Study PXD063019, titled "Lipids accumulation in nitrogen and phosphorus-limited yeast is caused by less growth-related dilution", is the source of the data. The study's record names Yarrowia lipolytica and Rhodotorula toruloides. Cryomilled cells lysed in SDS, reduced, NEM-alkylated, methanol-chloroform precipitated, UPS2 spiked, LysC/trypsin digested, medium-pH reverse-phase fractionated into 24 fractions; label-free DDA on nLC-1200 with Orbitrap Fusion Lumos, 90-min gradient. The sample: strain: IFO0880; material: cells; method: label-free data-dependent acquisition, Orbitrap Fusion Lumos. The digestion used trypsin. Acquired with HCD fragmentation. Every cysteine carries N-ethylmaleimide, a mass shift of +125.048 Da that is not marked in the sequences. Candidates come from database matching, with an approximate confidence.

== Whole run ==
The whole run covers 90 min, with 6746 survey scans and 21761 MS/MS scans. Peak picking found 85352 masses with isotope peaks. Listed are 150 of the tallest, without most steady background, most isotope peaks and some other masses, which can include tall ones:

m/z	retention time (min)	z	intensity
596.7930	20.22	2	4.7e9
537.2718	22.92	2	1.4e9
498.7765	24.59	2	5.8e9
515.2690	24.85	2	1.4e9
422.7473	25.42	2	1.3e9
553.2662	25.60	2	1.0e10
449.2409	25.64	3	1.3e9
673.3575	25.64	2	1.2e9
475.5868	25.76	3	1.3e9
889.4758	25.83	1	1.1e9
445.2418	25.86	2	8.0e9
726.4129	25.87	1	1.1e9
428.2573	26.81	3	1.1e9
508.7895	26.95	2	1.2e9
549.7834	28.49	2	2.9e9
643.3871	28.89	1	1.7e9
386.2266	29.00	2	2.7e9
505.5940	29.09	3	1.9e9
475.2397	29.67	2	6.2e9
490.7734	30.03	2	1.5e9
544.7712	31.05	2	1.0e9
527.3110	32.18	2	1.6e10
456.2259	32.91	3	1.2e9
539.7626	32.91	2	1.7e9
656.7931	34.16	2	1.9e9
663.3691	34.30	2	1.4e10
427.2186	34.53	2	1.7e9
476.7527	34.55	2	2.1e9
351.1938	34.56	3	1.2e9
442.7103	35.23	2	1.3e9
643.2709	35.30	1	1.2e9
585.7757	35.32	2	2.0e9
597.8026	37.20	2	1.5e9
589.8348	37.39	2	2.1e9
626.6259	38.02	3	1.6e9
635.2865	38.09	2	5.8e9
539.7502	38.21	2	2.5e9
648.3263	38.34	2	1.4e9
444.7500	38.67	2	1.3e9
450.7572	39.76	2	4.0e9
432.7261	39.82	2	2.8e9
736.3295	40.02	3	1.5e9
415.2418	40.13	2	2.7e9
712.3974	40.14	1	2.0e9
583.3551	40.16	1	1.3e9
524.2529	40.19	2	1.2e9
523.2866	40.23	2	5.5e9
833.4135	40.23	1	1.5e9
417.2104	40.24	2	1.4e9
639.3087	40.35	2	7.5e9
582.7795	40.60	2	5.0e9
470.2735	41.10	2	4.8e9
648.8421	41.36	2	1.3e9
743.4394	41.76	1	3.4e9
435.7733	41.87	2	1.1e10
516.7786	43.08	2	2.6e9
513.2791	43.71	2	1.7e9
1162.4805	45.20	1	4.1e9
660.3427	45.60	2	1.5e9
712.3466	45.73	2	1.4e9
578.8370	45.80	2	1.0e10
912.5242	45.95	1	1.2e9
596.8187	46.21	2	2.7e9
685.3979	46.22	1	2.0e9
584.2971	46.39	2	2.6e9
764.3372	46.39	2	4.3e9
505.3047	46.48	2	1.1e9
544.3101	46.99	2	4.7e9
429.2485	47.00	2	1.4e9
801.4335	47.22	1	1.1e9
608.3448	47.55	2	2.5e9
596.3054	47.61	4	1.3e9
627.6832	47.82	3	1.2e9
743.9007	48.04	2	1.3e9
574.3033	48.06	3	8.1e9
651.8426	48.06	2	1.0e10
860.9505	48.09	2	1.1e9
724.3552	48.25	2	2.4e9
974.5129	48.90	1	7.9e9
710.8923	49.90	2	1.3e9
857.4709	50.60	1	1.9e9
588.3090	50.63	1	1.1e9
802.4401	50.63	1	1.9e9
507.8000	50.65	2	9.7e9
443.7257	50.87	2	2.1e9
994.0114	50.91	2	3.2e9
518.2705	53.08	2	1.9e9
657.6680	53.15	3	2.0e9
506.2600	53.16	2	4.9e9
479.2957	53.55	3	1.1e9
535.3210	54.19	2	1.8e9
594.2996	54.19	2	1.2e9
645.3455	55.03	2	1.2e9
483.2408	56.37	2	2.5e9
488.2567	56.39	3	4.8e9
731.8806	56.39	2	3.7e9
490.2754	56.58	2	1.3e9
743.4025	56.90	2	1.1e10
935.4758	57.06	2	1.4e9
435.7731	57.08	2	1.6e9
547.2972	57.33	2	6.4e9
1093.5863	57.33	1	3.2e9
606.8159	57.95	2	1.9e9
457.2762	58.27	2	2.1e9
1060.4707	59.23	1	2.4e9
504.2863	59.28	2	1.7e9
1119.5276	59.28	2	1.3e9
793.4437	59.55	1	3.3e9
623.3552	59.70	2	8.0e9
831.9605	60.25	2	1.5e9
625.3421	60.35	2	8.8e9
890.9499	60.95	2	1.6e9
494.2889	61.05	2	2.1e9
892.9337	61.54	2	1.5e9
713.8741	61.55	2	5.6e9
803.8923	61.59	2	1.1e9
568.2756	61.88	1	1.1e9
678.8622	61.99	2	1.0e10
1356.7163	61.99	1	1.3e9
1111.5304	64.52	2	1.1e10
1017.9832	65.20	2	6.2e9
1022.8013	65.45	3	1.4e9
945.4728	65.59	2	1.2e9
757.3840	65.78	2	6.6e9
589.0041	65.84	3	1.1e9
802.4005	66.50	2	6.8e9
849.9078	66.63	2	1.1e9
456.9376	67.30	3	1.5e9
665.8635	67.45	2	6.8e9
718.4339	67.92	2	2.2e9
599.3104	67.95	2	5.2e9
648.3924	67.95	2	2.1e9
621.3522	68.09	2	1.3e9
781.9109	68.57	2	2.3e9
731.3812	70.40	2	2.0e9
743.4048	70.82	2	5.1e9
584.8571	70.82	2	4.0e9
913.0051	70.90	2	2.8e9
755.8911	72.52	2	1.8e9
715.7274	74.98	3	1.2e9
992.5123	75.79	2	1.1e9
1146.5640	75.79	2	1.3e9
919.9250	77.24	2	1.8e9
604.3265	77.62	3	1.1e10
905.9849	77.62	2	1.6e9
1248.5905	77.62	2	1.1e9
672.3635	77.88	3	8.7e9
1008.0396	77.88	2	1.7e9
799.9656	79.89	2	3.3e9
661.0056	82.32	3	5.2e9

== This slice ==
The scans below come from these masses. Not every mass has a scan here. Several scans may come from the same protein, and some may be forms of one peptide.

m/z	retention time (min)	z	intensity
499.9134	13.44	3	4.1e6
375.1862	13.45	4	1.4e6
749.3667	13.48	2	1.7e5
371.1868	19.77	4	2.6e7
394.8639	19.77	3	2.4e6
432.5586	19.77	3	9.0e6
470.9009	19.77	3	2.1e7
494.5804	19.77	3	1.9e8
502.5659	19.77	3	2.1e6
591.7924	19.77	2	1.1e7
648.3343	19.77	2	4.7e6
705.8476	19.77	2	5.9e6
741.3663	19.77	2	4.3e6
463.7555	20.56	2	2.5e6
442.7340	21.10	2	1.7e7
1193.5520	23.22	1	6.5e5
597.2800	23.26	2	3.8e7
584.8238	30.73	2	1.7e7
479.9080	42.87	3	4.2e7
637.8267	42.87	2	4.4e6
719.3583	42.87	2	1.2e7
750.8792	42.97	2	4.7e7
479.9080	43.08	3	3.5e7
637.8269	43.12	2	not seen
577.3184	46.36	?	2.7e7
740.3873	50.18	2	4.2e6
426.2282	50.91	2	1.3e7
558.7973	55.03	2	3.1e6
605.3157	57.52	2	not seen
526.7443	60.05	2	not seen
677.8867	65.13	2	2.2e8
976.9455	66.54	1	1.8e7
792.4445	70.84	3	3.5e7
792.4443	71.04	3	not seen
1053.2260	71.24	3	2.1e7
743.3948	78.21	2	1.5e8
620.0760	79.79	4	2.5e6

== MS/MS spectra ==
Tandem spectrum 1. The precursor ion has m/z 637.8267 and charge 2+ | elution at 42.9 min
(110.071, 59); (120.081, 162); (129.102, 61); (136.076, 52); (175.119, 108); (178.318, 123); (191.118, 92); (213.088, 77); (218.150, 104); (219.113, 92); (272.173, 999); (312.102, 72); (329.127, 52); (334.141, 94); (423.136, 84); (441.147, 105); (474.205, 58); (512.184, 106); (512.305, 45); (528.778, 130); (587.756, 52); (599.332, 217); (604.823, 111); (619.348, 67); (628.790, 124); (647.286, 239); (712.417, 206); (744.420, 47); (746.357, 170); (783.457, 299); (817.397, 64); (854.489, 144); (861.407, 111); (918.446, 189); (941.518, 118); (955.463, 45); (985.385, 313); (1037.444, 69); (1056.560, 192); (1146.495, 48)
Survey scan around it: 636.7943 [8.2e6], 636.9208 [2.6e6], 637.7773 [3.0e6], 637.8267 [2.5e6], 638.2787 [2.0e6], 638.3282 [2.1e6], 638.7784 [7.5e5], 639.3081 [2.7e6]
Peaks accounted for: y1 = 175.119, y4 = 512.305, y5 = 599.332, y6 = 712.417, y7 = 783.457, y8 = 854.489, y9 = 941.518, y10 = 1056.560, y10^2 = 528.778, b2 = 219.113, b3 = 334.141, b5-H2O = 474.205, a2 = 191.118, imm(H) = 110.071, imm(F) = 120.081
Interpretation: FADSAALSTHVR [99%]

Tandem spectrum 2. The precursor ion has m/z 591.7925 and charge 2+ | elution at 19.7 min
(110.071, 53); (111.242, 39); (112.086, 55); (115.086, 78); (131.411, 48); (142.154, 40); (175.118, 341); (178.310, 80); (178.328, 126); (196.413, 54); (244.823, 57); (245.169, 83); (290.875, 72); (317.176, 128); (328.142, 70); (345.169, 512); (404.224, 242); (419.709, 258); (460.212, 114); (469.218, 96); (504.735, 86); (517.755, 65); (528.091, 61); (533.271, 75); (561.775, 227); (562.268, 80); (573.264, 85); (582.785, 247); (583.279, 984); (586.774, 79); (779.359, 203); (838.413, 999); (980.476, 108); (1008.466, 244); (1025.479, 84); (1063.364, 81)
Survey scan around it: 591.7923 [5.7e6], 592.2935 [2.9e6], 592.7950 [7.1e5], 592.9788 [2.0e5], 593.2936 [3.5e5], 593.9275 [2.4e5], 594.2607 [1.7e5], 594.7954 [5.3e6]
Peaks accounted for: y1 = 175.118, y4 = 404.224, y5 = 533.271, y8 = 838.413, y8^2 = 419.709, b3 = 345.169, b7 = 779.359, b9^2 = 469.218, b10 = 1008.466, b10^2 = 504.735, y10-NH3^2 = 517.755, b3-NH3 = 328.142, b9-H2O^2 = 460.212, a3 = 317.176, a10 = 980.476, precursor-H2O^2 = 582.785, precursor-NH3^2 = 583.279, imm(H) = 110.071, imm(R-NH3) = 112.086
Interpretation: MGRPAHESAAR [99%]

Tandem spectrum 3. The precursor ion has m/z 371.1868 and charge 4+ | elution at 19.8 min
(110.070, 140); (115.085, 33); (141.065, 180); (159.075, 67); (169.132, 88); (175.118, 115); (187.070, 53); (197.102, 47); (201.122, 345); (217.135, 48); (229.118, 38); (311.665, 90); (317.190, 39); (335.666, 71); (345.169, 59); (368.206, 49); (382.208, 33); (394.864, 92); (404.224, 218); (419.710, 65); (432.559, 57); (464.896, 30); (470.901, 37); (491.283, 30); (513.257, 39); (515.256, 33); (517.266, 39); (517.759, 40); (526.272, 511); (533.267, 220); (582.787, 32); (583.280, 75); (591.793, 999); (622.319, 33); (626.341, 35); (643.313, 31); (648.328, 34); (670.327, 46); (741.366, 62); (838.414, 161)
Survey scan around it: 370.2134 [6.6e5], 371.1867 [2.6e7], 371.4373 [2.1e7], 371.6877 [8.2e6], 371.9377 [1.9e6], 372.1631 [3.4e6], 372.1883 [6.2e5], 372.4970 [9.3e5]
Relative to scan 2, the neutral mass is about 299.15 Da heavier. The two peak together, so the shorter may have broken off the longer in the ion source. The peaks in common include that scan's y1, y4, y5, y8 and y8^2.
Peaks accounted for: y1 = 175.118, y3 = 317.190, y4 = 404.224, y5 = 533.267, y6 = 670.327, y6^2 = 335.666, y8 = 838.414, y8^2 = 419.710, y10^2 = 526.272, y11^2 = 591.793, y11^3 = 394.864, y12^2 = 648.328, y12^3 = 432.559, y13^3 = 470.901, b2 = 187.070, b7 = 741.366, y5-H2O = 515.256, y10-H2O^2 = 517.266, y10-NH3^2 = 517.759, y11-H2O^2 = 582.787, a2 = 159.075, internal-DL-CO = 201.122, internal-DL = 229.118, internal-MGR = 345.169, imm(H) = 110.070
Interpretation: ADLMGRPAHESAAR [99%]

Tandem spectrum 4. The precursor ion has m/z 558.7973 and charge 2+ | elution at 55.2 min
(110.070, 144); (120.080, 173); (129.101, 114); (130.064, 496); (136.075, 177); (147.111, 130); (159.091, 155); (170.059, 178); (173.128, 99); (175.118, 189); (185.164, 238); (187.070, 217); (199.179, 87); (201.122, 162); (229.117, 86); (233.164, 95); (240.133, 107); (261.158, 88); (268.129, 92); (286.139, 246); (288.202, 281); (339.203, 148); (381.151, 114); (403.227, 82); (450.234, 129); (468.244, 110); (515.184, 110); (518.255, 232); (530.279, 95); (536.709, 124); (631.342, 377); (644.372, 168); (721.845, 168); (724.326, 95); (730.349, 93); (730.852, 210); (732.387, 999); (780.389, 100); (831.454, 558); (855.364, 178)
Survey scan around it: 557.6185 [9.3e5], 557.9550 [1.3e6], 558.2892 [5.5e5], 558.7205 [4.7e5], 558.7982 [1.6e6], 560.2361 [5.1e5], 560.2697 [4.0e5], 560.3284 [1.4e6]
Peaks accounted for: y1 = 175.118, y2 = 288.202, y3 = 403.227, y4 = 518.255, y5 = 631.342, y6 = 732.387, y7 = 831.454, b2 = 187.070, b3 = 286.139, b3-H2O = 268.129, b5-H2O = 468.244, internal-VT-CO = 173.128, internal-VT = 201.122, internal-ID = 229.117
Interpretation: EGVVTIDDLR [99%]

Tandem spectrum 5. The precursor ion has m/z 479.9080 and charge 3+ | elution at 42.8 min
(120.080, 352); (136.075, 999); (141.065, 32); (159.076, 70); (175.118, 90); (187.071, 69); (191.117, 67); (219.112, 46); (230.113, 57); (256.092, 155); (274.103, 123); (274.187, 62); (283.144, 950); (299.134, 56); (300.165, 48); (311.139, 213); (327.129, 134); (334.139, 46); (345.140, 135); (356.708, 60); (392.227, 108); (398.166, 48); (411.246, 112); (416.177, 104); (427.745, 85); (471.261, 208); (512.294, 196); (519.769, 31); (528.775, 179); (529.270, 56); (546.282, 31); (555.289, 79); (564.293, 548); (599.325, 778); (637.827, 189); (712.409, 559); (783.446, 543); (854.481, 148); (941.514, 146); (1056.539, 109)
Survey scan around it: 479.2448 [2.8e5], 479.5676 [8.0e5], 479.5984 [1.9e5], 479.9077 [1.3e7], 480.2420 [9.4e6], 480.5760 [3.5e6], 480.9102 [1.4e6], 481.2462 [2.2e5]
Compared with scan 1, the neutral mass is about 163.06 Da heavier. The two peak together, so the shorter may have broken off the longer in the ion source. The peaks in common include that scan's y4, y5, y6, y7, y8, y9, y10 and y10^2.
Peaks accounted for: y1 = 175.118, y2 = 274.187, y3 = 411.246, y4 = 512.294, y5 = 599.325, y5^2 = 300.165, y6 = 712.409, y6^2 = 356.708, y7 = 783.446, y7^2 = 392.227, y8 = 854.481, y8^2 = 427.745, y9 = 941.514, y9^2 = 471.261, y10 = 1056.539, y10^2 = 528.775, y11^2 = 564.293, y12^2 = 637.827, b2 = 311.139, y10-H2O^2 = 519.769, y11-H2O^2 = 555.289, a2 = 283.144, internal-SA-H2O = 141.065, internal-SA = 159.076, internal-AD = 187.071, internal-FA-CO = 191.117, internal-FA = 219.112, internal-SAA = 230.113, internal-ADS-H2O = 256.092, internal-ADS = 274.103, internal-FAD = 334.139, internal-ADSA = 345.140, imm(F) = 120.080, imm(Y) = 136.075
Interpretation: YFADSAALSTHVR [99%]

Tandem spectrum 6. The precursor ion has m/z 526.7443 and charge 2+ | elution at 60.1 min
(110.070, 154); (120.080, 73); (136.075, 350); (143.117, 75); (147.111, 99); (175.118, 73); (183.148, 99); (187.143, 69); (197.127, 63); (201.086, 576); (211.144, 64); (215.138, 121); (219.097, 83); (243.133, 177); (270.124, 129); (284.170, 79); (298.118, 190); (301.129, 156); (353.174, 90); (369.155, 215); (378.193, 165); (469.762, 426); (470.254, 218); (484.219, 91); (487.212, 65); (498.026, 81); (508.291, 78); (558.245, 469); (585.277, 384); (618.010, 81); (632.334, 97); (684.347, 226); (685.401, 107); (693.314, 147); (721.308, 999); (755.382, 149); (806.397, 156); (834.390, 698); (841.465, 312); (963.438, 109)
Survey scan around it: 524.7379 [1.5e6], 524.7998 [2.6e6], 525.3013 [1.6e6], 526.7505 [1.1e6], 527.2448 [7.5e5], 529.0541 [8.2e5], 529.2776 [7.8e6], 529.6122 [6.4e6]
Peaks accounted for: y2 = 219.097, b2 = 301.129, b3 = 487.212, b4 = 558.245, b5 = 721.308, b6 = 834.390, b7 = 963.438, y2-H2O = 201.086, a5 = 693.314, a6 = 806.397, internal-LE-CO = 215.138, internal-LE = 243.133, imm(H) = 110.070, imm(Y) = 136.075
Interpretation: HYWAYLEA [99%]

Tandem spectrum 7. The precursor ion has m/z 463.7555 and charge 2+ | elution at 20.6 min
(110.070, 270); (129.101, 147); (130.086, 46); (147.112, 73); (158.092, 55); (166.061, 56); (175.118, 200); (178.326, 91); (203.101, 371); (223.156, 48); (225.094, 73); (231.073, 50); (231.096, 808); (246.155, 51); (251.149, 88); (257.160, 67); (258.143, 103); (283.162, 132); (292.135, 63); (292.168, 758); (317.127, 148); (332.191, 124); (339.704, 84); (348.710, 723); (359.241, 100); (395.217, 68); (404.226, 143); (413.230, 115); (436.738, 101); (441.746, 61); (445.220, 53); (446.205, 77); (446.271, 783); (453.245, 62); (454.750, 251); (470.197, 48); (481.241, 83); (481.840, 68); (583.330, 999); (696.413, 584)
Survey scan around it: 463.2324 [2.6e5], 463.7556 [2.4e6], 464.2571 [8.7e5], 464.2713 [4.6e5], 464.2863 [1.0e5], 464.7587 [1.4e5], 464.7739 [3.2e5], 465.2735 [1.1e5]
Peaks accounted for: y1 = 175.118, y2 = 246.155, y3 = 359.241, y4 = 446.271, y5 = 583.330, y5^2 = 292.168, y6 = 696.413, y6^2 = 348.710, y7^2 = 413.230, b2 = 231.096, b4 = 481.241, y1-NH3 = 158.092, y5-H2O^2 = 283.162, y6-H2O^2 = 339.704, y7-H2O^2 = 404.226, a2 = 203.101, a4 = 453.245, precursor-H2O^2 = 454.750, internal-IH-CO = 223.156, internal-IH = 251.149, imm(H) = 110.070
Interpretation: TEIHSLAR [95%]

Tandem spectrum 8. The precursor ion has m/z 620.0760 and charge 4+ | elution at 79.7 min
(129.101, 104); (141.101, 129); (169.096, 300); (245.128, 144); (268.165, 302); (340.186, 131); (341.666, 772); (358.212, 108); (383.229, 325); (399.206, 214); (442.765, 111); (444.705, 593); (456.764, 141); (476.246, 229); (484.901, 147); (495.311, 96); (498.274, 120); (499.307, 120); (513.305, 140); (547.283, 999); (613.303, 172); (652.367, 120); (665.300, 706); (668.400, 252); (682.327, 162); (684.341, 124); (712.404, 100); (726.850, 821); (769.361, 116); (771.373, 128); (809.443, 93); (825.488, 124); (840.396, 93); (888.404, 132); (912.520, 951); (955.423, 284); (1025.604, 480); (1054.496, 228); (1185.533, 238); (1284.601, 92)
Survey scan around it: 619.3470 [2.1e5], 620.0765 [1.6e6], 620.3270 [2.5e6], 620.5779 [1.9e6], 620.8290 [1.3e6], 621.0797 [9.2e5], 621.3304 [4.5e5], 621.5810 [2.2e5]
Peaks accounted for: nothing assigned
Interpretation: unknown
Several fragments fit a peptide of similar m/z: ISKPELPFLPAVMVDASHANSQK/4 at m/z 620.58, with y4 = 476.246, y5 = 547.283, b6 = 668.400, y6 = 684.341, y7 = 771.373, b8 = 912.520, b9 = 1025.604

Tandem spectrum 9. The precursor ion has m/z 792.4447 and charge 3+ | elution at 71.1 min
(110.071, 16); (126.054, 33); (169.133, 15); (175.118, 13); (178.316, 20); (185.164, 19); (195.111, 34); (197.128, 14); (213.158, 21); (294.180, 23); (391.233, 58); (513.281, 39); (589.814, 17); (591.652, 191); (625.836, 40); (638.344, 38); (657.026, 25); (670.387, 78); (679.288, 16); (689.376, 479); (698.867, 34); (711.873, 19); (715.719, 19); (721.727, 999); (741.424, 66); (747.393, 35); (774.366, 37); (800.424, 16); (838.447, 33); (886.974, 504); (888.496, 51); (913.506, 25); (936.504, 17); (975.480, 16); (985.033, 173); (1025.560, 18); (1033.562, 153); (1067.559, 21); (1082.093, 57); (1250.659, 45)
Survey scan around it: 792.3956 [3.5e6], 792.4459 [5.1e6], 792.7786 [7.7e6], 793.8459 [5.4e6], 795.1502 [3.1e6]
Peaks accounted for: y1 = 175.118, y6 = 670.387, y7 = 741.424, y8 = 888.496, y9 = 1025.560, y9^2 = 513.281, y11 = 1250.659, y11^2 = 625.836, y15^2 = 838.447, y16^2 = 886.974, y17^2 = 936.504, y18^2 = 985.033, y19^2 = 1033.562, y19^3 = 689.376, y20^2 = 1082.093, y20^3 = 721.727, b2 = 213.158, a2 = 185.164, internal-VPP = 294.180, internal-VPPP = 391.233, imm(H) = 110.071
Interpretation: IVPPPVPPSQLPQHFAPTPLSR [99%]

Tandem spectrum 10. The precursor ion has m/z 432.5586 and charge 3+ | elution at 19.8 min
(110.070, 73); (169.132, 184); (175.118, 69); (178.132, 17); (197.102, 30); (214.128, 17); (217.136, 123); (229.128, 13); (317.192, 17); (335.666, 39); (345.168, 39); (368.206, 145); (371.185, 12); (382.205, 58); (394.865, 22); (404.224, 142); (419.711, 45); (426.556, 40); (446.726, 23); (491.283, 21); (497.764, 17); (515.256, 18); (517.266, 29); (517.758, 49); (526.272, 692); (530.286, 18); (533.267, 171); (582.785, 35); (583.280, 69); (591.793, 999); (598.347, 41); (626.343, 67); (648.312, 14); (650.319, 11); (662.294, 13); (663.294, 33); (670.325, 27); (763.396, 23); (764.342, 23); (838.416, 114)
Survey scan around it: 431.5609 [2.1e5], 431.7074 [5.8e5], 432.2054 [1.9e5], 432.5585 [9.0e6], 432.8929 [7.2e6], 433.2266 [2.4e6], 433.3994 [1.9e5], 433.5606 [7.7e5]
Against scan 2, this peptide measures about 113.08 Da heavier. The two peak together, so the shorter may have broken off the longer in the ion source. Recurring here: that scan's y1, y4, y5, y8 and y8^2.
Peaks accounted for: y1 = 175.118, y3 = 317.192, y4 = 404.224, y5 = 533.267, y6 = 670.325, y6^2 = 335.666, y7^2 = 371.185, y8 = 838.416, y8^2 = 419.711, y9^2 = 497.764, y10^2 = 526.272, y11^2 = 591.793, y11^3 = 394.865, b6 = 626.343, b7 = 763.396, b7^2 = 382.205, b8^2 = 446.726, y2-NH3 = 229.128, y5-H2O = 515.256, y10-H2O^2 = 517.266, y10-NH3^2 = 517.758, y11-H2O^2 = 582.785, y11-NH3^2 = 583.280, a2 = 217.136, a6 = 598.347, precursor-H2O^3 = 426.556, internal-GR = 214.128, internal-MGR = 345.168, imm(H) = 110.070
Interpretation: LMGRPAHESAAR [99%]

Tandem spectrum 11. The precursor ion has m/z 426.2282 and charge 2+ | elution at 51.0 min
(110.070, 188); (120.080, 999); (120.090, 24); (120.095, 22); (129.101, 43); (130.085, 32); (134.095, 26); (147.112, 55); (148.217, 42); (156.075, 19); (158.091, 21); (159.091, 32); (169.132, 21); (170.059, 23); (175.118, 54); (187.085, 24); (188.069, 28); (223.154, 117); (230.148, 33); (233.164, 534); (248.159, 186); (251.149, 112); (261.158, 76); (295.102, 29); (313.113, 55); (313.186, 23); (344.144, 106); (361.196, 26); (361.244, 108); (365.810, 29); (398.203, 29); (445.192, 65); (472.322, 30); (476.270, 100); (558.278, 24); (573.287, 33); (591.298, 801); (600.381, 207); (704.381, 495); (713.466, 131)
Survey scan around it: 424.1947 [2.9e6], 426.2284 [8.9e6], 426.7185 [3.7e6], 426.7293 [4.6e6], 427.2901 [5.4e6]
Peaks accounted for: y1 = 147.112, y2 = 248.159, y3 = 361.244, y4 = 476.270, y5 = 591.298, y6 = 704.381, b2 = 261.158, y1-H2O = 129.101, y1-NH3 = 130.085, y2-H2O = 230.148, y5-H2O = 573.287, a2 = 233.164, internal-LDD = 344.144, internal-DDLT = 445.192, imm(F) = 120.080
Interpretation: FLDDLTK [99%]

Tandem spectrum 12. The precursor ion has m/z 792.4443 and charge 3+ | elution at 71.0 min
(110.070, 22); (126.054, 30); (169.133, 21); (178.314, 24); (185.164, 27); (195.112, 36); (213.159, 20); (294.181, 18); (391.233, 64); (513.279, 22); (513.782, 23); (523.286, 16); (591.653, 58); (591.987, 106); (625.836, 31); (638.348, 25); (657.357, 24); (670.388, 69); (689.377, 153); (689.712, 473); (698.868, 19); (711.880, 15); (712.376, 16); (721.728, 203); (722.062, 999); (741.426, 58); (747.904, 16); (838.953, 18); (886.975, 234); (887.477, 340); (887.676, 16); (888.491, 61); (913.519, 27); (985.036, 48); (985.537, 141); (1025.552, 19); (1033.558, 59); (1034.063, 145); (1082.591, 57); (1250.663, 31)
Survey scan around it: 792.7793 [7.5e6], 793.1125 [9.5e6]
Same precursor as scan 9 and at about the same time. Recurring here: that scan's y9^2, y11, y11^2, y16^2, y18^2, y19^2, y19^3 and y20^3.
Peaks accounted for: y6 = 670.388, y7 = 741.426, y8 = 888.491, y9 = 1025.552, y9^2 = 513.279, y11 = 1250.663, y11^2 = 625.836, y16^2 = 886.975, y18^2 = 985.036, y19^2 = 1033.558, y19^3 = 689.377, y20^3 = 721.728, b2 = 213.159, a2 = 185.164, imm(H) = 110.070, y9^2 M+1 = 513.782, y16^2 M+1 = 887.477
Interpretation: IVPPPVPPSQLPQHFAPTPLSR [90%]

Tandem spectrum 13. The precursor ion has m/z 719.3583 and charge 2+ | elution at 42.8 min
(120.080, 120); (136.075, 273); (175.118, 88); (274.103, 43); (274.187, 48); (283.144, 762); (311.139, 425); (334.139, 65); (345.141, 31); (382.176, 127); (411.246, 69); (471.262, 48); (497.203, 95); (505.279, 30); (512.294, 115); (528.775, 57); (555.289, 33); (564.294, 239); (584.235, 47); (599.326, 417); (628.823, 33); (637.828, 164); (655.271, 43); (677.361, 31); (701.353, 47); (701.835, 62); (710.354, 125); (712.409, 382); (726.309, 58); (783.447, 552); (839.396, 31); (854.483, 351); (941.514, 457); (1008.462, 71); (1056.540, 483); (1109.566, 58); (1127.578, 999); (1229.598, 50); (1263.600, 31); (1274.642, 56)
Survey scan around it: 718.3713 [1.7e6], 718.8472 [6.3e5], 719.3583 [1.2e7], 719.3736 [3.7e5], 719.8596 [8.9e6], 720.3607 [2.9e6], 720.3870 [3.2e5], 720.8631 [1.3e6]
The same neutral mass as scan 5, in a different charge state and at about the same time. The peaks in common include scan 5's y7, y8, y9, y9^2, y10, y10^2, y11^2 and y12^2.
Peaks accounted for: y1 = 175.118, y2 = 274.187, y3 = 411.246, y4 = 512.294, y5 = 599.326, y6 = 712.409, y7 = 783.447, y8 = 854.483, y9 = 941.514, y9^2 = 471.262, y10 = 1056.540, y10^2 = 528.775, y11 = 1127.578, y11^2 = 564.294, y12 = 1274.642, y12^2 = 637.828, b2 = 311.139, b3 = 382.176, b4 = 497.203, b5 = 584.235, b6 = 655.271, b7 = 726.309, b8 = 839.396, b12 = 1263.600, y11-H2O = 1109.566, y11-H2O^2 = 555.289, y12-H2O^2 = 628.823, a2 = 283.144, precursor-H2O^2 = 710.354, internal-ADS = 274.103, internal-FAD = 334.139, internal-ADSA = 345.141, imm(F) = 120.080, imm(Y) = 136.075
Interpretation: YFADSAALSTHVR [99%]

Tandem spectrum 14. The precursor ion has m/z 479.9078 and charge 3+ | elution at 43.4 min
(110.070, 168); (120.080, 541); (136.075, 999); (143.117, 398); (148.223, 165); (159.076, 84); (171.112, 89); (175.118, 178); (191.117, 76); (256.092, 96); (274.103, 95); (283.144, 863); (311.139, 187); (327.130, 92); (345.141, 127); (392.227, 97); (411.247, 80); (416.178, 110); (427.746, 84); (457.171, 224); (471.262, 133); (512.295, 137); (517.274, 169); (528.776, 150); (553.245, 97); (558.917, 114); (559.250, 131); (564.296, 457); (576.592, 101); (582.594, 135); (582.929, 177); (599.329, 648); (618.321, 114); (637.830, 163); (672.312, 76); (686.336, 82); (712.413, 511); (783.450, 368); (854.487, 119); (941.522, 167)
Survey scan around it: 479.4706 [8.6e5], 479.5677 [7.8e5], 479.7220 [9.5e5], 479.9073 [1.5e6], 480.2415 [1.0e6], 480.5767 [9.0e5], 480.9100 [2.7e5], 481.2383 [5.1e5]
Same neutral mass as scan 13, at another charge. Recurring here: that scan's y6, y7, y8, y9, y9^2, y10^2, y11^2 and y12^2.
Peaks accounted for: y1 = 175.118, y3 = 411.247, y4 = 512.295, y5 = 599.329, y6 = 712.413, y7 = 783.450, y7^2 = 392.227, y8 = 854.487, y8^2 = 427.746, y9 = 941.522, y9^2 = 471.262, y10^2 = 528.776, y11^2 = 564.296, y12^2 = 637.830, b2 = 311.139, a2 = 283.144, internal-SA = 159.076, internal-ADS-H2O = 256.092, internal-ADS = 274.103, internal-ADSA = 345.141, imm(H) = 110.070, imm(F) = 120.080, imm(Y) = 136.075
Interpretation: YFADSAALSTHVR [99%]

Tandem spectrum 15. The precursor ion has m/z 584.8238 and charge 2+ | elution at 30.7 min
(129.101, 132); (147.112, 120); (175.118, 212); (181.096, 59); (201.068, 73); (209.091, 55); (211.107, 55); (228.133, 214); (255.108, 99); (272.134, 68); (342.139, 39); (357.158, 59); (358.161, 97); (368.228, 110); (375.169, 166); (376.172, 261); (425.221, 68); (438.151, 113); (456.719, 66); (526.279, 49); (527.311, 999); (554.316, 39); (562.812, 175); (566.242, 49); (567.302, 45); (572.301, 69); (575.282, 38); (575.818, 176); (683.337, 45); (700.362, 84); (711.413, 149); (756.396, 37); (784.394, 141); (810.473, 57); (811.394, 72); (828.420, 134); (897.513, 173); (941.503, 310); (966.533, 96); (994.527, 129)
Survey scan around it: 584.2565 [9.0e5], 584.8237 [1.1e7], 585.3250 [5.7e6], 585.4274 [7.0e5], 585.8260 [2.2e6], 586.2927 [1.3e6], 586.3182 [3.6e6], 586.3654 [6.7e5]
Peaks accounted for: y1 = 175.118, y7 = 711.413, y8 = 810.473, y9 = 897.513, y10^2 = 527.311, b2 = 272.134, b7 = 683.337, b8 = 784.394, b10 = 994.527, y3-NH3 = 368.228, b2-NH3 = 255.108, b3-NH3 = 342.139, a8 = 756.396, a10 = 966.533, precursor-H2O^2 = 575.818, internal-VGA = 228.133
Interpretation: DRSVGAPTPLR [99%]

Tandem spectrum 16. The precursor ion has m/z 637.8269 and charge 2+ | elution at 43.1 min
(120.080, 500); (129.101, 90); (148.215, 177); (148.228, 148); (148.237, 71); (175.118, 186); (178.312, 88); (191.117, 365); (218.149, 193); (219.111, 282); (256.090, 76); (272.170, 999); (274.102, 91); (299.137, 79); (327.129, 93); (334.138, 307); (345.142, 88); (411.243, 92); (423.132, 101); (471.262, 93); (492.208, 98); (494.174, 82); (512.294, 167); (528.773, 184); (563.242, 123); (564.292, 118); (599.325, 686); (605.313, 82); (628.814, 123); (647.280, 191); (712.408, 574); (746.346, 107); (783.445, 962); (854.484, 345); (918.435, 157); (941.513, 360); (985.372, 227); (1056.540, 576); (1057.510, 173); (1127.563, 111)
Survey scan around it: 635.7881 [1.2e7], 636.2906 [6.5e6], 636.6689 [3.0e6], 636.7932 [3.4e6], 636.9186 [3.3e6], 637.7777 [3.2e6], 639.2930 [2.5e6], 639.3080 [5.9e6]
The same precursor as scan 1 and at about the same time. Shared peaks include that scan's y4, y5, y6, y7, y8, y9, y10 and y10^2.
Peaks accounted for: y1 = 175.118, y3 = 411.243, y4 = 512.294, y5 = 599.325, y6 = 712.408, y7 = 783.445, y8 = 854.484, y9 = 941.513, y9^2 = 471.262, y10 = 1056.540, y10^2 = 528.773, y11^2 = 564.292, b2 = 219.111, b3 = 334.138, b5 = 492.208, b6 = 563.242, a2 = 191.117, precursor-H2O^2 = 628.814, internal-ADS-H2O = 256.090, internal-ADS = 274.102, internal-ADSA = 345.142, imm(F) = 120.080
Interpretation: FADSAALSTHVR [99%]

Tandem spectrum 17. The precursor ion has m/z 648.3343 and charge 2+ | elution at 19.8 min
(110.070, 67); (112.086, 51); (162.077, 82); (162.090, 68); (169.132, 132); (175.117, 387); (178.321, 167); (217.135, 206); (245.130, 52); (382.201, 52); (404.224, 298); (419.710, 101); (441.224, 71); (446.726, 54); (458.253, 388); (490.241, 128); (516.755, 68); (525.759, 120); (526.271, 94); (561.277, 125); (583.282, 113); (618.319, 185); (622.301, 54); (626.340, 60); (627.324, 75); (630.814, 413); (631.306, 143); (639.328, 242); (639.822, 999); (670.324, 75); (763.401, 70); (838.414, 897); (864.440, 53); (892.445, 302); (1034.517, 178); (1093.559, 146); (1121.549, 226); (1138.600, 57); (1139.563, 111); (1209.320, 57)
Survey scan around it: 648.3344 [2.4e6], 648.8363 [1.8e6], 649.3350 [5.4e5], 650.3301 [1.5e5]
Same neutral mass as scan 10, in a different charge state and at about the same time. Recurring here: that scan's b7^2, b8^2, y1, y4, y6, y8, y8^2 and y10^2.
Peaks accounted for: y1 = 175.117, y4 = 404.224, y6 = 670.324, y8 = 838.414, y8^2 = 419.710, y10^2 = 526.271, b2 = 245.130, b4 = 458.253, b6 = 626.340, b7 = 763.401, b7^2 = 382.201, b8 = 892.445, b8^2 = 446.726, b9^2 = 490.241, b10^2 = 525.759, b11 = 1121.549, b11^2 = 561.277, y10-NH3 = 1034.517, y11-NH3^2 = 583.282, b4-NH3 = 441.224, b10-H2O^2 = 516.755, a2 = 217.135, a11 = 1093.559, precursor-H2O^2 = 639.328, precursor-NH3^2 = 639.822, imm(H) = 110.070, imm(R-NH3) = 112.086
Interpretation: LMGRPAHESAAR [99%]

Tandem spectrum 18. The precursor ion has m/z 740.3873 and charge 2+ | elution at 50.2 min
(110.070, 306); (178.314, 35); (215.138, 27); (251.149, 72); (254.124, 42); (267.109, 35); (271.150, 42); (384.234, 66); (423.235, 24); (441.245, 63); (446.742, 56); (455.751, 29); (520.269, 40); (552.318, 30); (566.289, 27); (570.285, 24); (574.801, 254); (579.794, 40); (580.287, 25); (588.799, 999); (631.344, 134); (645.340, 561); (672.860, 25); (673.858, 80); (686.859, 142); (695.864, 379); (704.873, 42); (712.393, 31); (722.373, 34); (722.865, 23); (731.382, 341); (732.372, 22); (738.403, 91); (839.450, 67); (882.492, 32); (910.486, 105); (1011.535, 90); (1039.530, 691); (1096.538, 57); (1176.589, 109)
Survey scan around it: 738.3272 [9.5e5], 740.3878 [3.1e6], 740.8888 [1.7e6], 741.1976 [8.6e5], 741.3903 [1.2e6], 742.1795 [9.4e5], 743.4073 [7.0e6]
Peaks accounted for: y4 = 441.245, y5 = 570.285, y10 = 1096.538, b2 = 271.150, b3 = 384.234, b6 = 738.403, b7 = 839.450, b8 = 910.486, b8^2 = 455.751, b9 = 1039.530, b9^2 = 520.269, b10 = 1176.589, b10^2 = 588.799, b11^2 = 645.340, b12^2 = 695.864, y4-H2O = 423.235, b2-NH3 = 254.124, b8-H2O^2 = 446.742, b10-H2O^2 = 579.794, b10-NH3^2 = 580.287, b12-H2O^2 = 686.859, a8 = 882.492, a9 = 1011.535, precursor-H2O^2 = 731.382, internal-LT = 215.138, internal-HL = 251.149, internal-EH = 267.109, imm(H) = 110.070
Interpretation: NRIPAWTAEHLTA [99%]

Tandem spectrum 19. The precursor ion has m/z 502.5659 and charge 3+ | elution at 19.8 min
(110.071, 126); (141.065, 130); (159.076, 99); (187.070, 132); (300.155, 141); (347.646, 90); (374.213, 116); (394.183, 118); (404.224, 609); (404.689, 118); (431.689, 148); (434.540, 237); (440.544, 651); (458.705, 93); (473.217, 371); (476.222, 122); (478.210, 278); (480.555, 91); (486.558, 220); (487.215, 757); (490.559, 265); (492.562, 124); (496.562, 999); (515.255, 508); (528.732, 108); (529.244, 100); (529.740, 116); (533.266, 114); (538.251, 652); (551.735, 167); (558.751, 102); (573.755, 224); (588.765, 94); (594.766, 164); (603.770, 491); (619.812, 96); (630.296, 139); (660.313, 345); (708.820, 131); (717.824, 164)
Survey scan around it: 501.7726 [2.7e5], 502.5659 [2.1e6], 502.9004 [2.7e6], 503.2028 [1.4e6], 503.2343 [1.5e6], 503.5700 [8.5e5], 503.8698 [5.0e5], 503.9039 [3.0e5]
Peaks accounted for: nothing assigned
Interpretation: no confident match

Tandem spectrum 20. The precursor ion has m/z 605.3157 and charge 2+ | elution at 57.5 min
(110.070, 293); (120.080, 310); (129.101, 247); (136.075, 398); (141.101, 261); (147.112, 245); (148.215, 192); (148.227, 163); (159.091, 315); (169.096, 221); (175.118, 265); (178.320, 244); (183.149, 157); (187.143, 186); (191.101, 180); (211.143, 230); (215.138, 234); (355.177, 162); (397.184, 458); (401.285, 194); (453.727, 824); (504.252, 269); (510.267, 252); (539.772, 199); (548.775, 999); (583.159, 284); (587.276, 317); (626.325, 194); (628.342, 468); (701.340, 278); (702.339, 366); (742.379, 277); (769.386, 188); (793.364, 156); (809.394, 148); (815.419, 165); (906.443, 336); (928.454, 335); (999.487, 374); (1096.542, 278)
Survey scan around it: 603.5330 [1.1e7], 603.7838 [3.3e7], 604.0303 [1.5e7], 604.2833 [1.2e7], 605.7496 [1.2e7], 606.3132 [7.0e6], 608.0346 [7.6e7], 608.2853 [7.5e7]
Against scan 18, the neutral mass is about 270.14 Da lighter. Recurring here: scan 18's y10. Moved by the same mass, divided by the ion's charge: scan 18's b9 to 769.386 (b7 here), b10 to 906.443 (b8 here), b10^2 to 453.727 (b8^2 here), b11^2 to 510.267 (b9^2 here).
Peaks accounted for: y2 = 191.101, y7 = 742.379, y8 = 928.454, y9 = 999.487, y10 = 1096.542, y10^2 = 548.775, b2 = 211.143, b7 = 769.386, b8 = 906.443, b8^2 = 453.727, b9^2 = 510.267, y10-H2O^2 = 539.772, a2 = 183.149, internal-PA-CO = 141.101, internal-PA = 169.096, internal-LT-CO = 187.143, internal-LT = 215.138, internal-PAW = 355.177, imm(H) = 110.070, imm(W) = 159.091
Interpretation: IPAWTAEHLTA [99%]

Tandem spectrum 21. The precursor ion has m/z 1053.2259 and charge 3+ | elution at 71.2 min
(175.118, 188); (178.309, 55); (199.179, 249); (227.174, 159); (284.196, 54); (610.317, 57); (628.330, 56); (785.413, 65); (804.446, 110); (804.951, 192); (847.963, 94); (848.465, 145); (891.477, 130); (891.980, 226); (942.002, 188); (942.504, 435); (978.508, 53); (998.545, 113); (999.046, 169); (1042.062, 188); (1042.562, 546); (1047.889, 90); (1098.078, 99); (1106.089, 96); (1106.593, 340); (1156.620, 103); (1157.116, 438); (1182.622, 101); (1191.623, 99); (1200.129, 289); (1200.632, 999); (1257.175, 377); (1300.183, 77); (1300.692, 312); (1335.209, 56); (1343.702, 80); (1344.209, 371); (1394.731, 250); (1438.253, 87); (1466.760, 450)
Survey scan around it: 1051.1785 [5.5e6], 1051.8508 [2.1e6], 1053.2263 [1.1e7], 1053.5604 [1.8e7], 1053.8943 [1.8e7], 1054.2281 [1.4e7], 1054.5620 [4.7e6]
Peaks accounted for: y1 = 175.118, y7 = 785.413, y14^2 = 804.446, y15^2 = 847.963, y16^2 = 891.477, y17^2 = 942.002, y18^2 = 998.545, y19^2 = 1042.062, y20^2 = 1106.089, y21^2 = 1156.620, y22^2 = 1200.129, y24^2 = 1300.183, y25^2 = 1343.702, b2 = 227.174, b3 = 284.196, y22-NH3^2 = 1191.623, b7-H2O = 628.330, a2 = 199.179, y14^2 M+1 = 804.951, y15^2 M+1 = 848.465, y16^2 M+1 = 891.980, y18^2 M+1 = 999.046
Interpretation: LLGSTSSLSTQSLTSSPNQTLIRPLSPTDR [99%]

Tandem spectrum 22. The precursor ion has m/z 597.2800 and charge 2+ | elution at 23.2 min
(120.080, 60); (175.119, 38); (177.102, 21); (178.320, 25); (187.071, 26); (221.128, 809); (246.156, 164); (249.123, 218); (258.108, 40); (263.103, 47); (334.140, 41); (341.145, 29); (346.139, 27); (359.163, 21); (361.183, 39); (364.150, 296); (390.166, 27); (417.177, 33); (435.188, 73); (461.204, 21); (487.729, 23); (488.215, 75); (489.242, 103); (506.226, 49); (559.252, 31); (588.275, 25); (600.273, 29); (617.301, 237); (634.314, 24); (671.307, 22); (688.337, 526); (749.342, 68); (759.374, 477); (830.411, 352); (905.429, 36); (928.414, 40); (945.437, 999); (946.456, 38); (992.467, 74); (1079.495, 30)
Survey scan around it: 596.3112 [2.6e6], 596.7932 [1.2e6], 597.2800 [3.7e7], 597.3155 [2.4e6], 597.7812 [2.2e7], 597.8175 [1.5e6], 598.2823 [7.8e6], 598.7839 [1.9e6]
Peaks accounted for: y1 = 175.119, y2 = 246.156, y3 = 361.183, y4 = 489.242, y5 = 617.301, y6 = 688.337, y7 = 759.374, y8 = 830.411, y9 = 945.437, b2 = 249.123, b3 = 364.150, b4 = 435.188, b5 = 506.226, y5-NH3 = 600.273, y6-NH3 = 671.307, y9-NH3 = 928.414, b3-H2O = 346.139, b4-H2O = 417.177, b5-H2O = 488.215, b6-H2O = 559.252, a2 = 221.128, precursor-H2O^2 = 588.275, internal-DA = 187.071, internal-DAA = 258.108, internal-FD = 263.103, internal-FDA = 334.140, imm(F) = 120.080
Interpretation: TFDAAAQQDAR [99%]

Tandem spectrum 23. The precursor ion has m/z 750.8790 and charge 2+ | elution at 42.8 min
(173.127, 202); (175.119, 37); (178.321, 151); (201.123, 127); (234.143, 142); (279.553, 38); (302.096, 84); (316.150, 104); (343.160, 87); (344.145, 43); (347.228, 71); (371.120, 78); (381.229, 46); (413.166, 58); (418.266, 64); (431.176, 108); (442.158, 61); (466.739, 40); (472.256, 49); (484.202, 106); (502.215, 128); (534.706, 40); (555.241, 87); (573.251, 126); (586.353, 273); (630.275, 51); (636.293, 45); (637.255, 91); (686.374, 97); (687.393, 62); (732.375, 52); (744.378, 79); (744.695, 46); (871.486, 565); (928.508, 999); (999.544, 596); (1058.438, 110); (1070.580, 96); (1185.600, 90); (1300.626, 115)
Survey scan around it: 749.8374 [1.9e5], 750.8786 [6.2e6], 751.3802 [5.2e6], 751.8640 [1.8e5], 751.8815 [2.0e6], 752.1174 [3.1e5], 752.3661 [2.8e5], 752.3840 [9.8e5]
Peaks accounted for: y2 = 234.143, y3 = 347.228, y4 = 418.266, y6 = 586.353, y7 = 687.393, y9 = 871.486, y10 = 928.508, y11 = 999.544, y12 = 1070.580, y13 = 1185.600, y14 = 1300.626, b2 = 201.123, b3 = 316.150, b4 = 431.176, b5 = 502.215, b6 = 573.251, b7 = 630.275, b4-H2O = 413.166, b5-H2O = 484.202, b6-H2O = 555.241, a2 = 173.127, internal-DDA = 302.096, internal-GPST = 343.160, internal-LDD = 344.145
Interpretation: SLDDAAGPSTPAALSK [99%]

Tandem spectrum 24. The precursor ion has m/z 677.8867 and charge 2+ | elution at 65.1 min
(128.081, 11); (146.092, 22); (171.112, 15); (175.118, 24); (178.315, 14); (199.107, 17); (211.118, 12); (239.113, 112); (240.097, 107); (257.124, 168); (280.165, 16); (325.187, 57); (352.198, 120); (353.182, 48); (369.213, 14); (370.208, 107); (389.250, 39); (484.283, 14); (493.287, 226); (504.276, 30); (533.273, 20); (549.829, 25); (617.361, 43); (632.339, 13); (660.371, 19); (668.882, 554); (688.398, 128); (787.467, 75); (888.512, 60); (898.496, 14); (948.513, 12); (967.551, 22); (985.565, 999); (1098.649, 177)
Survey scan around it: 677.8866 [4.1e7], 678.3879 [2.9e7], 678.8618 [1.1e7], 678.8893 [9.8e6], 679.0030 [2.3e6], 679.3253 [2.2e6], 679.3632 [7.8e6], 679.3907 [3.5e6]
Peaks accounted for: y1 = 175.118, y3 = 389.250, y4 = 504.276, y5 = 617.361, y6 = 688.398, y7 = 787.467, y8 = 888.512, y9 = 985.565, y9^2 = 493.287, y10 = 1098.649, y10^2 = 549.829, b2 = 257.124, b3 = 370.208, y9-H2O = 967.551, y9-H2O^2 = 484.283, b2-H2O = 239.113, b2-NH3 = 240.097, b3-H2O = 352.198, b3-NH3 = 353.182, b9-H2O = 948.513, precursor-H2O^2 = 668.882, internal-VA = 171.112, internal-PT = 199.107, internal-PTVA = 369.213
Interpretation: QQIPTVALDTLR [99%]

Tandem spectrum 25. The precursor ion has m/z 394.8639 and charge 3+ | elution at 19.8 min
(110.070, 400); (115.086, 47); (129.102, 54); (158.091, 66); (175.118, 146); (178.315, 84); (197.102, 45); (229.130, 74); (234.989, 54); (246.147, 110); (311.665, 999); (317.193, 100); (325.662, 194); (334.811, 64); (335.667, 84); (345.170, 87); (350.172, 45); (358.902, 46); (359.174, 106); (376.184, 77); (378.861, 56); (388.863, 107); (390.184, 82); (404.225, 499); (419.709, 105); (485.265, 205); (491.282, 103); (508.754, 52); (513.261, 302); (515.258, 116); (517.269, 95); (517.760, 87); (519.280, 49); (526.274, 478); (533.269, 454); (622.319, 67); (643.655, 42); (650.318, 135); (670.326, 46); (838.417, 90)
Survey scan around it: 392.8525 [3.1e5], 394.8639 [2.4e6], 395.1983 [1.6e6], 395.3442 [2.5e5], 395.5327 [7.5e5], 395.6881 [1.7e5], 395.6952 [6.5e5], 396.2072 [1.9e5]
Same neutral mass as scan 2, at another charge and at about the same time. The peaks in common include scan 2's b3, y1, y4, y5, y8 and y8^2.
Peaks accounted for: y1 = 175.118, y3 = 317.193, y4 = 404.225, y5 = 533.269, y6 = 670.326, y6^2 = 335.667, y8 = 838.417, y8^2 = 419.709, y10^2 = 526.274, b3 = 345.170, b5 = 513.261, b6 = 650.318, b6^2 = 325.662, b7^2 = 390.184, y1-NH3 = 158.091, y2-NH3 = 229.130, y5-H2O = 515.258, y10-H2O^2 = 517.269, y10-NH3^2 = 517.760, a5 = 485.265, a6 = 622.319, precursor-H2O^3 = 388.863, imm(H) = 110.070
Interpretation: MGRPAHESAAR [99%]

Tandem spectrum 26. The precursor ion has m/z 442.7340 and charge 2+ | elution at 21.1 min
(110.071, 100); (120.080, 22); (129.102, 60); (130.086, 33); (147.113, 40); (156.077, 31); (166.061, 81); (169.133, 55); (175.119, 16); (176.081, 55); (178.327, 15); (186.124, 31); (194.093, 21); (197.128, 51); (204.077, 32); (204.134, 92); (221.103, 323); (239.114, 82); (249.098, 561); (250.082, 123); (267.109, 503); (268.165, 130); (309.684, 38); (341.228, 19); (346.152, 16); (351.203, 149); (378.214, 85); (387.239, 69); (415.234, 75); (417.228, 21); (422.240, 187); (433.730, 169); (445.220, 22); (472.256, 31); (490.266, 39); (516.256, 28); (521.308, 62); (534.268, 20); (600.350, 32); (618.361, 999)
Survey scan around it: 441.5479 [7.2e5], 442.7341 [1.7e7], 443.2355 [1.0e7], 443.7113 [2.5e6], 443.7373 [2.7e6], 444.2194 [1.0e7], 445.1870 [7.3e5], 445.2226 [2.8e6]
Peaks accounted for: y1 = 147.113, y2 = 204.134, y3 = 351.203, y4 = 422.240, y5 = 521.308, y6 = 618.361, y6^2 = 309.684, y7^2 = 378.214, b2 = 267.109, b5 = 534.268, y1-H2O = 129.102, y1-NH3 = 130.086, y2-H2O = 186.124, b2-H2O = 249.098, b3-H2O = 346.152, b4-H2O = 445.220, b5-H2O = 516.256, a2 = 239.114, precursor-H2O^2 = 433.730, internal-PV-CO = 169.133, internal-PV = 197.128, internal-PVA = 268.165, internal-PVAF = 415.234, internal-PVAFG = 472.256, imm(H) = 110.071, imm(F) = 120.080
Interpretation: EHPVAFGK [99%]

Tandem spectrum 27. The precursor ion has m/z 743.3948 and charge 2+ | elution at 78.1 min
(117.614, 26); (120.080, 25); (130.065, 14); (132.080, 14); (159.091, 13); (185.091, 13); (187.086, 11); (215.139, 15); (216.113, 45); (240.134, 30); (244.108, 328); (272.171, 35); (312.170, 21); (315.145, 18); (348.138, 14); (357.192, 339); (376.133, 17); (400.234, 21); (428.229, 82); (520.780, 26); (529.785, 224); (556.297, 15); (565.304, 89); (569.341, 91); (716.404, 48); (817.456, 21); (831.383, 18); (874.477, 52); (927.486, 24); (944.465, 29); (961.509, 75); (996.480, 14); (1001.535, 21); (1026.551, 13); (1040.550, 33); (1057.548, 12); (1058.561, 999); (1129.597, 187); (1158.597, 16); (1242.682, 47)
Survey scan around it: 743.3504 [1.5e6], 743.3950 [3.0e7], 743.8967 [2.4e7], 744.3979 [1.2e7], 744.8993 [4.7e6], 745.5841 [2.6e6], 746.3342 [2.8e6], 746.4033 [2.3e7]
Peaks accounted for: y2 = 272.171, y5 = 569.341, y6 = 716.404, y7 = 817.456, y8 = 874.477, y9 = 961.509, y10 = 1058.561, y10^2 = 529.785, y11 = 1129.597, y11^2 = 565.304, y12 = 1242.682, b2 = 244.108, b3 = 357.192, b4 = 428.229, y10-H2O = 1040.550, y10-H2O^2 = 520.780, y11-H2O^2 = 556.297, a2 = 216.113, a4 = 400.234, internal-PS = 185.091, imm(F) = 120.080, imm(W) = 159.091
Interpretation: GWLAPSGTFPSLPR [99%]

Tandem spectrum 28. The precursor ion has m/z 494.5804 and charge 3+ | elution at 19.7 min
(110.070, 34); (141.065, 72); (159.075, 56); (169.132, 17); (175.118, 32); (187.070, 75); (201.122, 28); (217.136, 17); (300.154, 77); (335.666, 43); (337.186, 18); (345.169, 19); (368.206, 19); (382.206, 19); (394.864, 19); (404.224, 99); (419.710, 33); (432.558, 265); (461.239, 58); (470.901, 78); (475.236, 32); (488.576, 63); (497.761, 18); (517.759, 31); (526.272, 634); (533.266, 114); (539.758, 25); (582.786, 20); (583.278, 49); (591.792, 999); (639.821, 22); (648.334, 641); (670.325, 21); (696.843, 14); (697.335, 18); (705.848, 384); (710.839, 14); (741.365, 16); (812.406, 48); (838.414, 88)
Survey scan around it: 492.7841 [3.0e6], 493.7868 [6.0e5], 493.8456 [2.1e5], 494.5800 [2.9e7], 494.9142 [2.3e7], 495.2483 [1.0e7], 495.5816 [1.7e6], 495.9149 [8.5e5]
The same neutral mass as scan 3, at another charge and at about the same time. Shared peaks include scan 3's y8, y8^2, y10^2, y11^2, y11^3, y12^2, y12^3 and y13^3.
Peaks accounted for: y1 = 175.118, y4 = 404.224, y5 = 533.266, y6 = 670.325, y6^2 = 335.666, y8 = 838.414, y8^2 = 419.710, y9^2 = 497.761, y10^2 = 526.272, y11^2 = 591.792, y11^3 = 394.864, y12^2 = 648.334, y12^3 = 432.558, y13^2 = 705.848, y13^3 = 470.901, b2 = 187.070, b3 = 300.154, b7 = 741.365, b8 = 812.406, b9^2 = 475.236, b10^2 = 539.758, b11^2 = 583.278, y10-NH3^2 = 517.759, y11-H2O^2 = 582.786, y12-NH3^2 = 639.821, y13-H2O^2 = 696.843, y13-NH3^2 = 697.335, a2 = 159.075, precursor-H2O^3 = 488.576, internal-MGR = 345.169, imm(H) = 110.070
Interpretation: ADLMGRPAHESAAR [99%]

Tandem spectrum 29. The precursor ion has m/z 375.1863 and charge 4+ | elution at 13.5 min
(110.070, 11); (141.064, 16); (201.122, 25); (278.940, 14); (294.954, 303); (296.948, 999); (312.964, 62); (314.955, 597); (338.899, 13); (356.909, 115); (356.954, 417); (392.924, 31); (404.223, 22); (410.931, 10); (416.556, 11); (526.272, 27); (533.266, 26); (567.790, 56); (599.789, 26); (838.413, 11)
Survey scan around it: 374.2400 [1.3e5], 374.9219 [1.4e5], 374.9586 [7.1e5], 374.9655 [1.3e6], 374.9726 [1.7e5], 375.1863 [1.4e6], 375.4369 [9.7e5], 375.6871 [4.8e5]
Compared with scan 28, this peptide measures about 16.00 Da heavier. The peaks in common include that scan's y4, y5, y8 and y10^2. Shifted by that mass, divided by the ion's charge: that scan's y11^2 to 599.789.
Peaks accounted for: y4 = 404.223, y5 = 533.266, y8 = 838.413, y10^2 = 526.272, y11^2 = 599.789, y11-CH4SO^2 = 567.790, imm(H) = 110.070
Interpretation: ADLM(ox)GRPAHESAAR [90%]

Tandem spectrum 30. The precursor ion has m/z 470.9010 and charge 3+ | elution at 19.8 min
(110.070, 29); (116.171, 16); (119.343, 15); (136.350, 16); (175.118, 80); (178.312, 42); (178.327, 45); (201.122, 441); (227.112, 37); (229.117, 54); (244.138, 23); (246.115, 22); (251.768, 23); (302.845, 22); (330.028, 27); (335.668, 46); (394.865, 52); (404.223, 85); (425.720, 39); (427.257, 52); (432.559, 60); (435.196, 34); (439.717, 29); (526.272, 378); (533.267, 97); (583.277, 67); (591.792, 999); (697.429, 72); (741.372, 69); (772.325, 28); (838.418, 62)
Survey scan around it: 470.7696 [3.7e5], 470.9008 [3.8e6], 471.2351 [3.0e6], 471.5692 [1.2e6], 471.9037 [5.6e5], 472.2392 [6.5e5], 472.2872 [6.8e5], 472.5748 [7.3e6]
Against scan 3, this peptide measures about 71.04 Da lighter. The two peak together, so the shorter may have broken off the longer in the ion source. Recurring here: scan 3's y1, y4, y5, y8, y10^2, y11^2, y11^3 and y12^3.
Peaks accounted for: y1 = 175.118, y4 = 404.223, y5 = 533.267, y8 = 838.418, y10^2 = 526.272, y11^2 = 591.792, y11^3 = 394.865, y12^3 = 432.559, b2 = 229.117, b6^2 = 335.668, b7 = 741.372, b8^2 = 439.717, b11^2 = 583.277, a2 = 201.122, internal-PAHE = 435.196, imm(H) = 110.070
Interpretation: DLMGRPAHESAAR [99%]

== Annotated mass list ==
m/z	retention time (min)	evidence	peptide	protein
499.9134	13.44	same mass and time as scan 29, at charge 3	ADLM(ox)GRPAHESAAR	Hydrolase (A0A0K3CC38)
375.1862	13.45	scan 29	ADLM(ox)GRPAHESAAR	Hydrolase (A0A0K3CC38)
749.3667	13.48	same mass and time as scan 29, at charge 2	ADLM(ox)GRPAHESAAR	Hydrolase (A0A0K3CC38)
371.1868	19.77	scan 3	ADLMGRPAHESAAR	Hydrolase (A0A0K3CC38)
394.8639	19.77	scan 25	MGRPAHESAAR	Hydrolase (A0A0K3CC38)
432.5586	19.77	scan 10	LMGRPAHESAAR	Hydrolase (A0A0K3CC38)
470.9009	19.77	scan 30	DLMGRPAHESAAR	Hydrolase (A0A0K3CC38)
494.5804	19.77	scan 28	ADLMGRPAHESAAR	Hydrolase (A0A0K3CC38)
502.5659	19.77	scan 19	unknown	-
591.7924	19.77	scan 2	MGRPAHESAAR	Hydrolase (A0A0K3CC38)
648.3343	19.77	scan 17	LMGRPAHESAAR	Hydrolase (A0A0K3CC38)
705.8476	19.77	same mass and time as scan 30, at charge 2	DLMGRPAHESAAR	Hydrolase (A0A0K3CC38)
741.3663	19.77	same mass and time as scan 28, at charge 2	ADLMGRPAHESAAR	Hydrolase (A0A0K3CC38)
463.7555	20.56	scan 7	TEIHSLAR	BY PROTMAP: gi|342318945|gb|EGU10900.1| Proteophosphoglycan ppg4 [Rhodotorula glutinis ATCC 204091] (A0A0K3CVX5)
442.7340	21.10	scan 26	EHPVAFGK	BY PROTMAP: gi|472581136|gb|EMS18885.1| pyridoxamine-phosphate oxidase [Rhodosporidium toruloides NP11] gi|647402782|emb|CDR48982.1| RHTO0S22e00584g1_1 [Rhodosporidium toruloides] (A0A0K3CUT5)
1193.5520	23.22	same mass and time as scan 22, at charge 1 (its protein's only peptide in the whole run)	TFDAAAQQDAR	Serine/threonine-protein phosphatase (A0A511KFF0) (rests on one peptide)
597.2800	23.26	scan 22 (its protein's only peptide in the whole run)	TFDAAAQQDAR	Serine/threonine-protein phosphatase (A0A511KFF0) (rests on one peptide)
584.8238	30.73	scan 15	DRSVGAPTPLR	BY PROTMAP: gi|472587258|gb|EMS24757.1| protein AIR1/2 [Rhodosporidium toruloides NP11] gi|647401185|emb|CDR47257.1| RHTO0S14e01156g1_1 [Rhodosporidium toruloides] (A0A0K3C9E8)
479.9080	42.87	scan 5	YFADSAALSTHVR	FGENESH: predicted gene_1.802 protein (A0A0K3CCP7)
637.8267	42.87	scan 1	FADSAALSTHVR	FGENESH: predicted gene_1.802 protein (A0A0K3CCP7)
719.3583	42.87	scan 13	YFADSAALSTHVR	FGENESH: predicted gene_1.802 protein (A0A0K3CCP7)
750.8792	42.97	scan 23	SLDDAAGPSTPAALSK	BY PROTMAP: gi|472587258|gb|EMS24757.1| protein AIR1/2 [Rhodosporidium toruloides NP11] gi|647401185|emb|CDR47257.1| RHTO0S14e01156g1_1 [Rhodosporidium toruloides] (A0A0K3C9E8)
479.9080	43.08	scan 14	YFADSAALSTHVR	FGENESH: predicted gene_1.802 protein (A0A0K3CCP7)
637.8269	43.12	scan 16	FADSAALSTHVR	FGENESH: predicted gene_1.802 protein (A0A0K3CCP7)
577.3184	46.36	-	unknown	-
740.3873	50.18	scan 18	NRIPAWTAEHLTA	Endonuclease (A0A061BN16)
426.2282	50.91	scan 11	FLDDLTK	FGENESH: predicted gene_1.802 protein (A0A0K3CCP7)
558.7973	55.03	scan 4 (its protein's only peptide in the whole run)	EGVVTIDDLR	RHTO0S01e08482g1_1 (A0A061AFC6) (rests on one peptide)
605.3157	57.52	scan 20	IPAWTAEHLTA	Endonuclease (A0A061BN16)
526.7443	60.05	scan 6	HYWAYLEA	Endonuclease (A0A061BN16)
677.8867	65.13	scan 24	QQIPTVALDTLR	FAD dependent oxidoreductase (A0A2S9ZYL6)
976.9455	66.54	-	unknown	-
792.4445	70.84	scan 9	IVPPPVPPSQLPQHFAPTPLSR	BY PROTMAP: gi|472581136|gb|EMS18885.1| pyridoxamine-phosphate oxidase [Rhodosporidium toruloides NP11] gi|647402782|emb|CDR48982.1| RHTO0S22e00584g1_1 [Rhodosporidium toruloides] (A0A0K3CUT5)
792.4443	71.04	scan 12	IVPPPVPPSQLPQHFAPTPLSR	BY PROTMAP: gi|472581136|gb|EMS18885.1| pyridoxamine-phosphate oxidase [Rhodosporidium toruloides NP11] gi|647402782|emb|CDR48982.1| RHTO0S22e00584g1_1 [Rhodosporidium toruloides] (A0A0K3CUT5)
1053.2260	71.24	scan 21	LLGSTSSLSTQSLTSSPNQTLIRPLSPTDR	BY PROTMAP: gi|342318945|gb|EGU10900.1| Proteophosphoglycan ppg4 [Rhodotorula glutinis ATCC 204091] (A0A0K3CVX5)
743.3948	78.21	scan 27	GWLAPSGTFPSLPR	FAD dependent oxidoreductase (A0A2S9ZYL6)
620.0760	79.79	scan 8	unknown	-

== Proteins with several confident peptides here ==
- Scans 1, 5, 11, 13, 14 and 16: 3 peptides of FGENESH: predicted gene_1.802 protein (FGENESH: predicted gene_1.802, A0A0K3CCP7). These scans cover residues 64-70 and 90-102 of its 160 residues.
- Scans 2, 3, 10, 17, 25, 28, 29 and 30: 4 peptides of Hydrolase (FGENESH: predicted gene_6.62, A0A0K3CC38). These scans cover residues 73-86 of its 262 residues.
- Scans 6, 18 and 20: 3 peptides of Endonuclease (RHTO0S_18e00562g, A0A061BN16). These scans cover residues 102-114 and 189-196 of its 360 residues.
- Scans 7 and 21: 2 peptides of BY PROTMAP: gi|342318945|gb|EGU10900.1| Proteophosphoglycan ppg4 [Rhodotorula glutinis ATCC 204091] (FGENESH: predicted gene_17.200, A0A0K3CVX5). These scans cover residues 1340-1369 and 1412-1419 of its 1578 residues.
- Scans 9, 12 and 26: 2 peptides of BY PROTMAP: gi|472581136|gb|EMS18885.1| pyridoxamine-phosphate oxidase [Rhodosporidium toruloides NP11] gi|647402782|emb|CDR48982.1| RHTO0S22e00584g1_1 [Rhodosporidium toruloides] (FGENESH: predicted gene_15.188, A0A0K3CUT5). These scans cover residues 12-33 and 130-137 of its 146 residues.
- Scans 15 and 23: 2 peptides of BY PROTMAP: gi|472587258|gb|EMS24757.1| protein AIR1/2 [Rhodosporidium toruloides NP11] gi|647401185|emb|CDR47257.1| RHTO0S14e01156g1_1 [Rhodosporidium toruloides] (FGENESH: predicted gene_2.548, A0A0K3C9E8). These scans cover residues 74-89 and 152-162 of its 625 residues.
- Scans 24 and 27: 2 peptides of FAD dependent oxidoreductase (AAT19DRAFT_10991, A0A2S9ZYL6). These scans cover residues 276-289 and 299-310 of its 454 residues.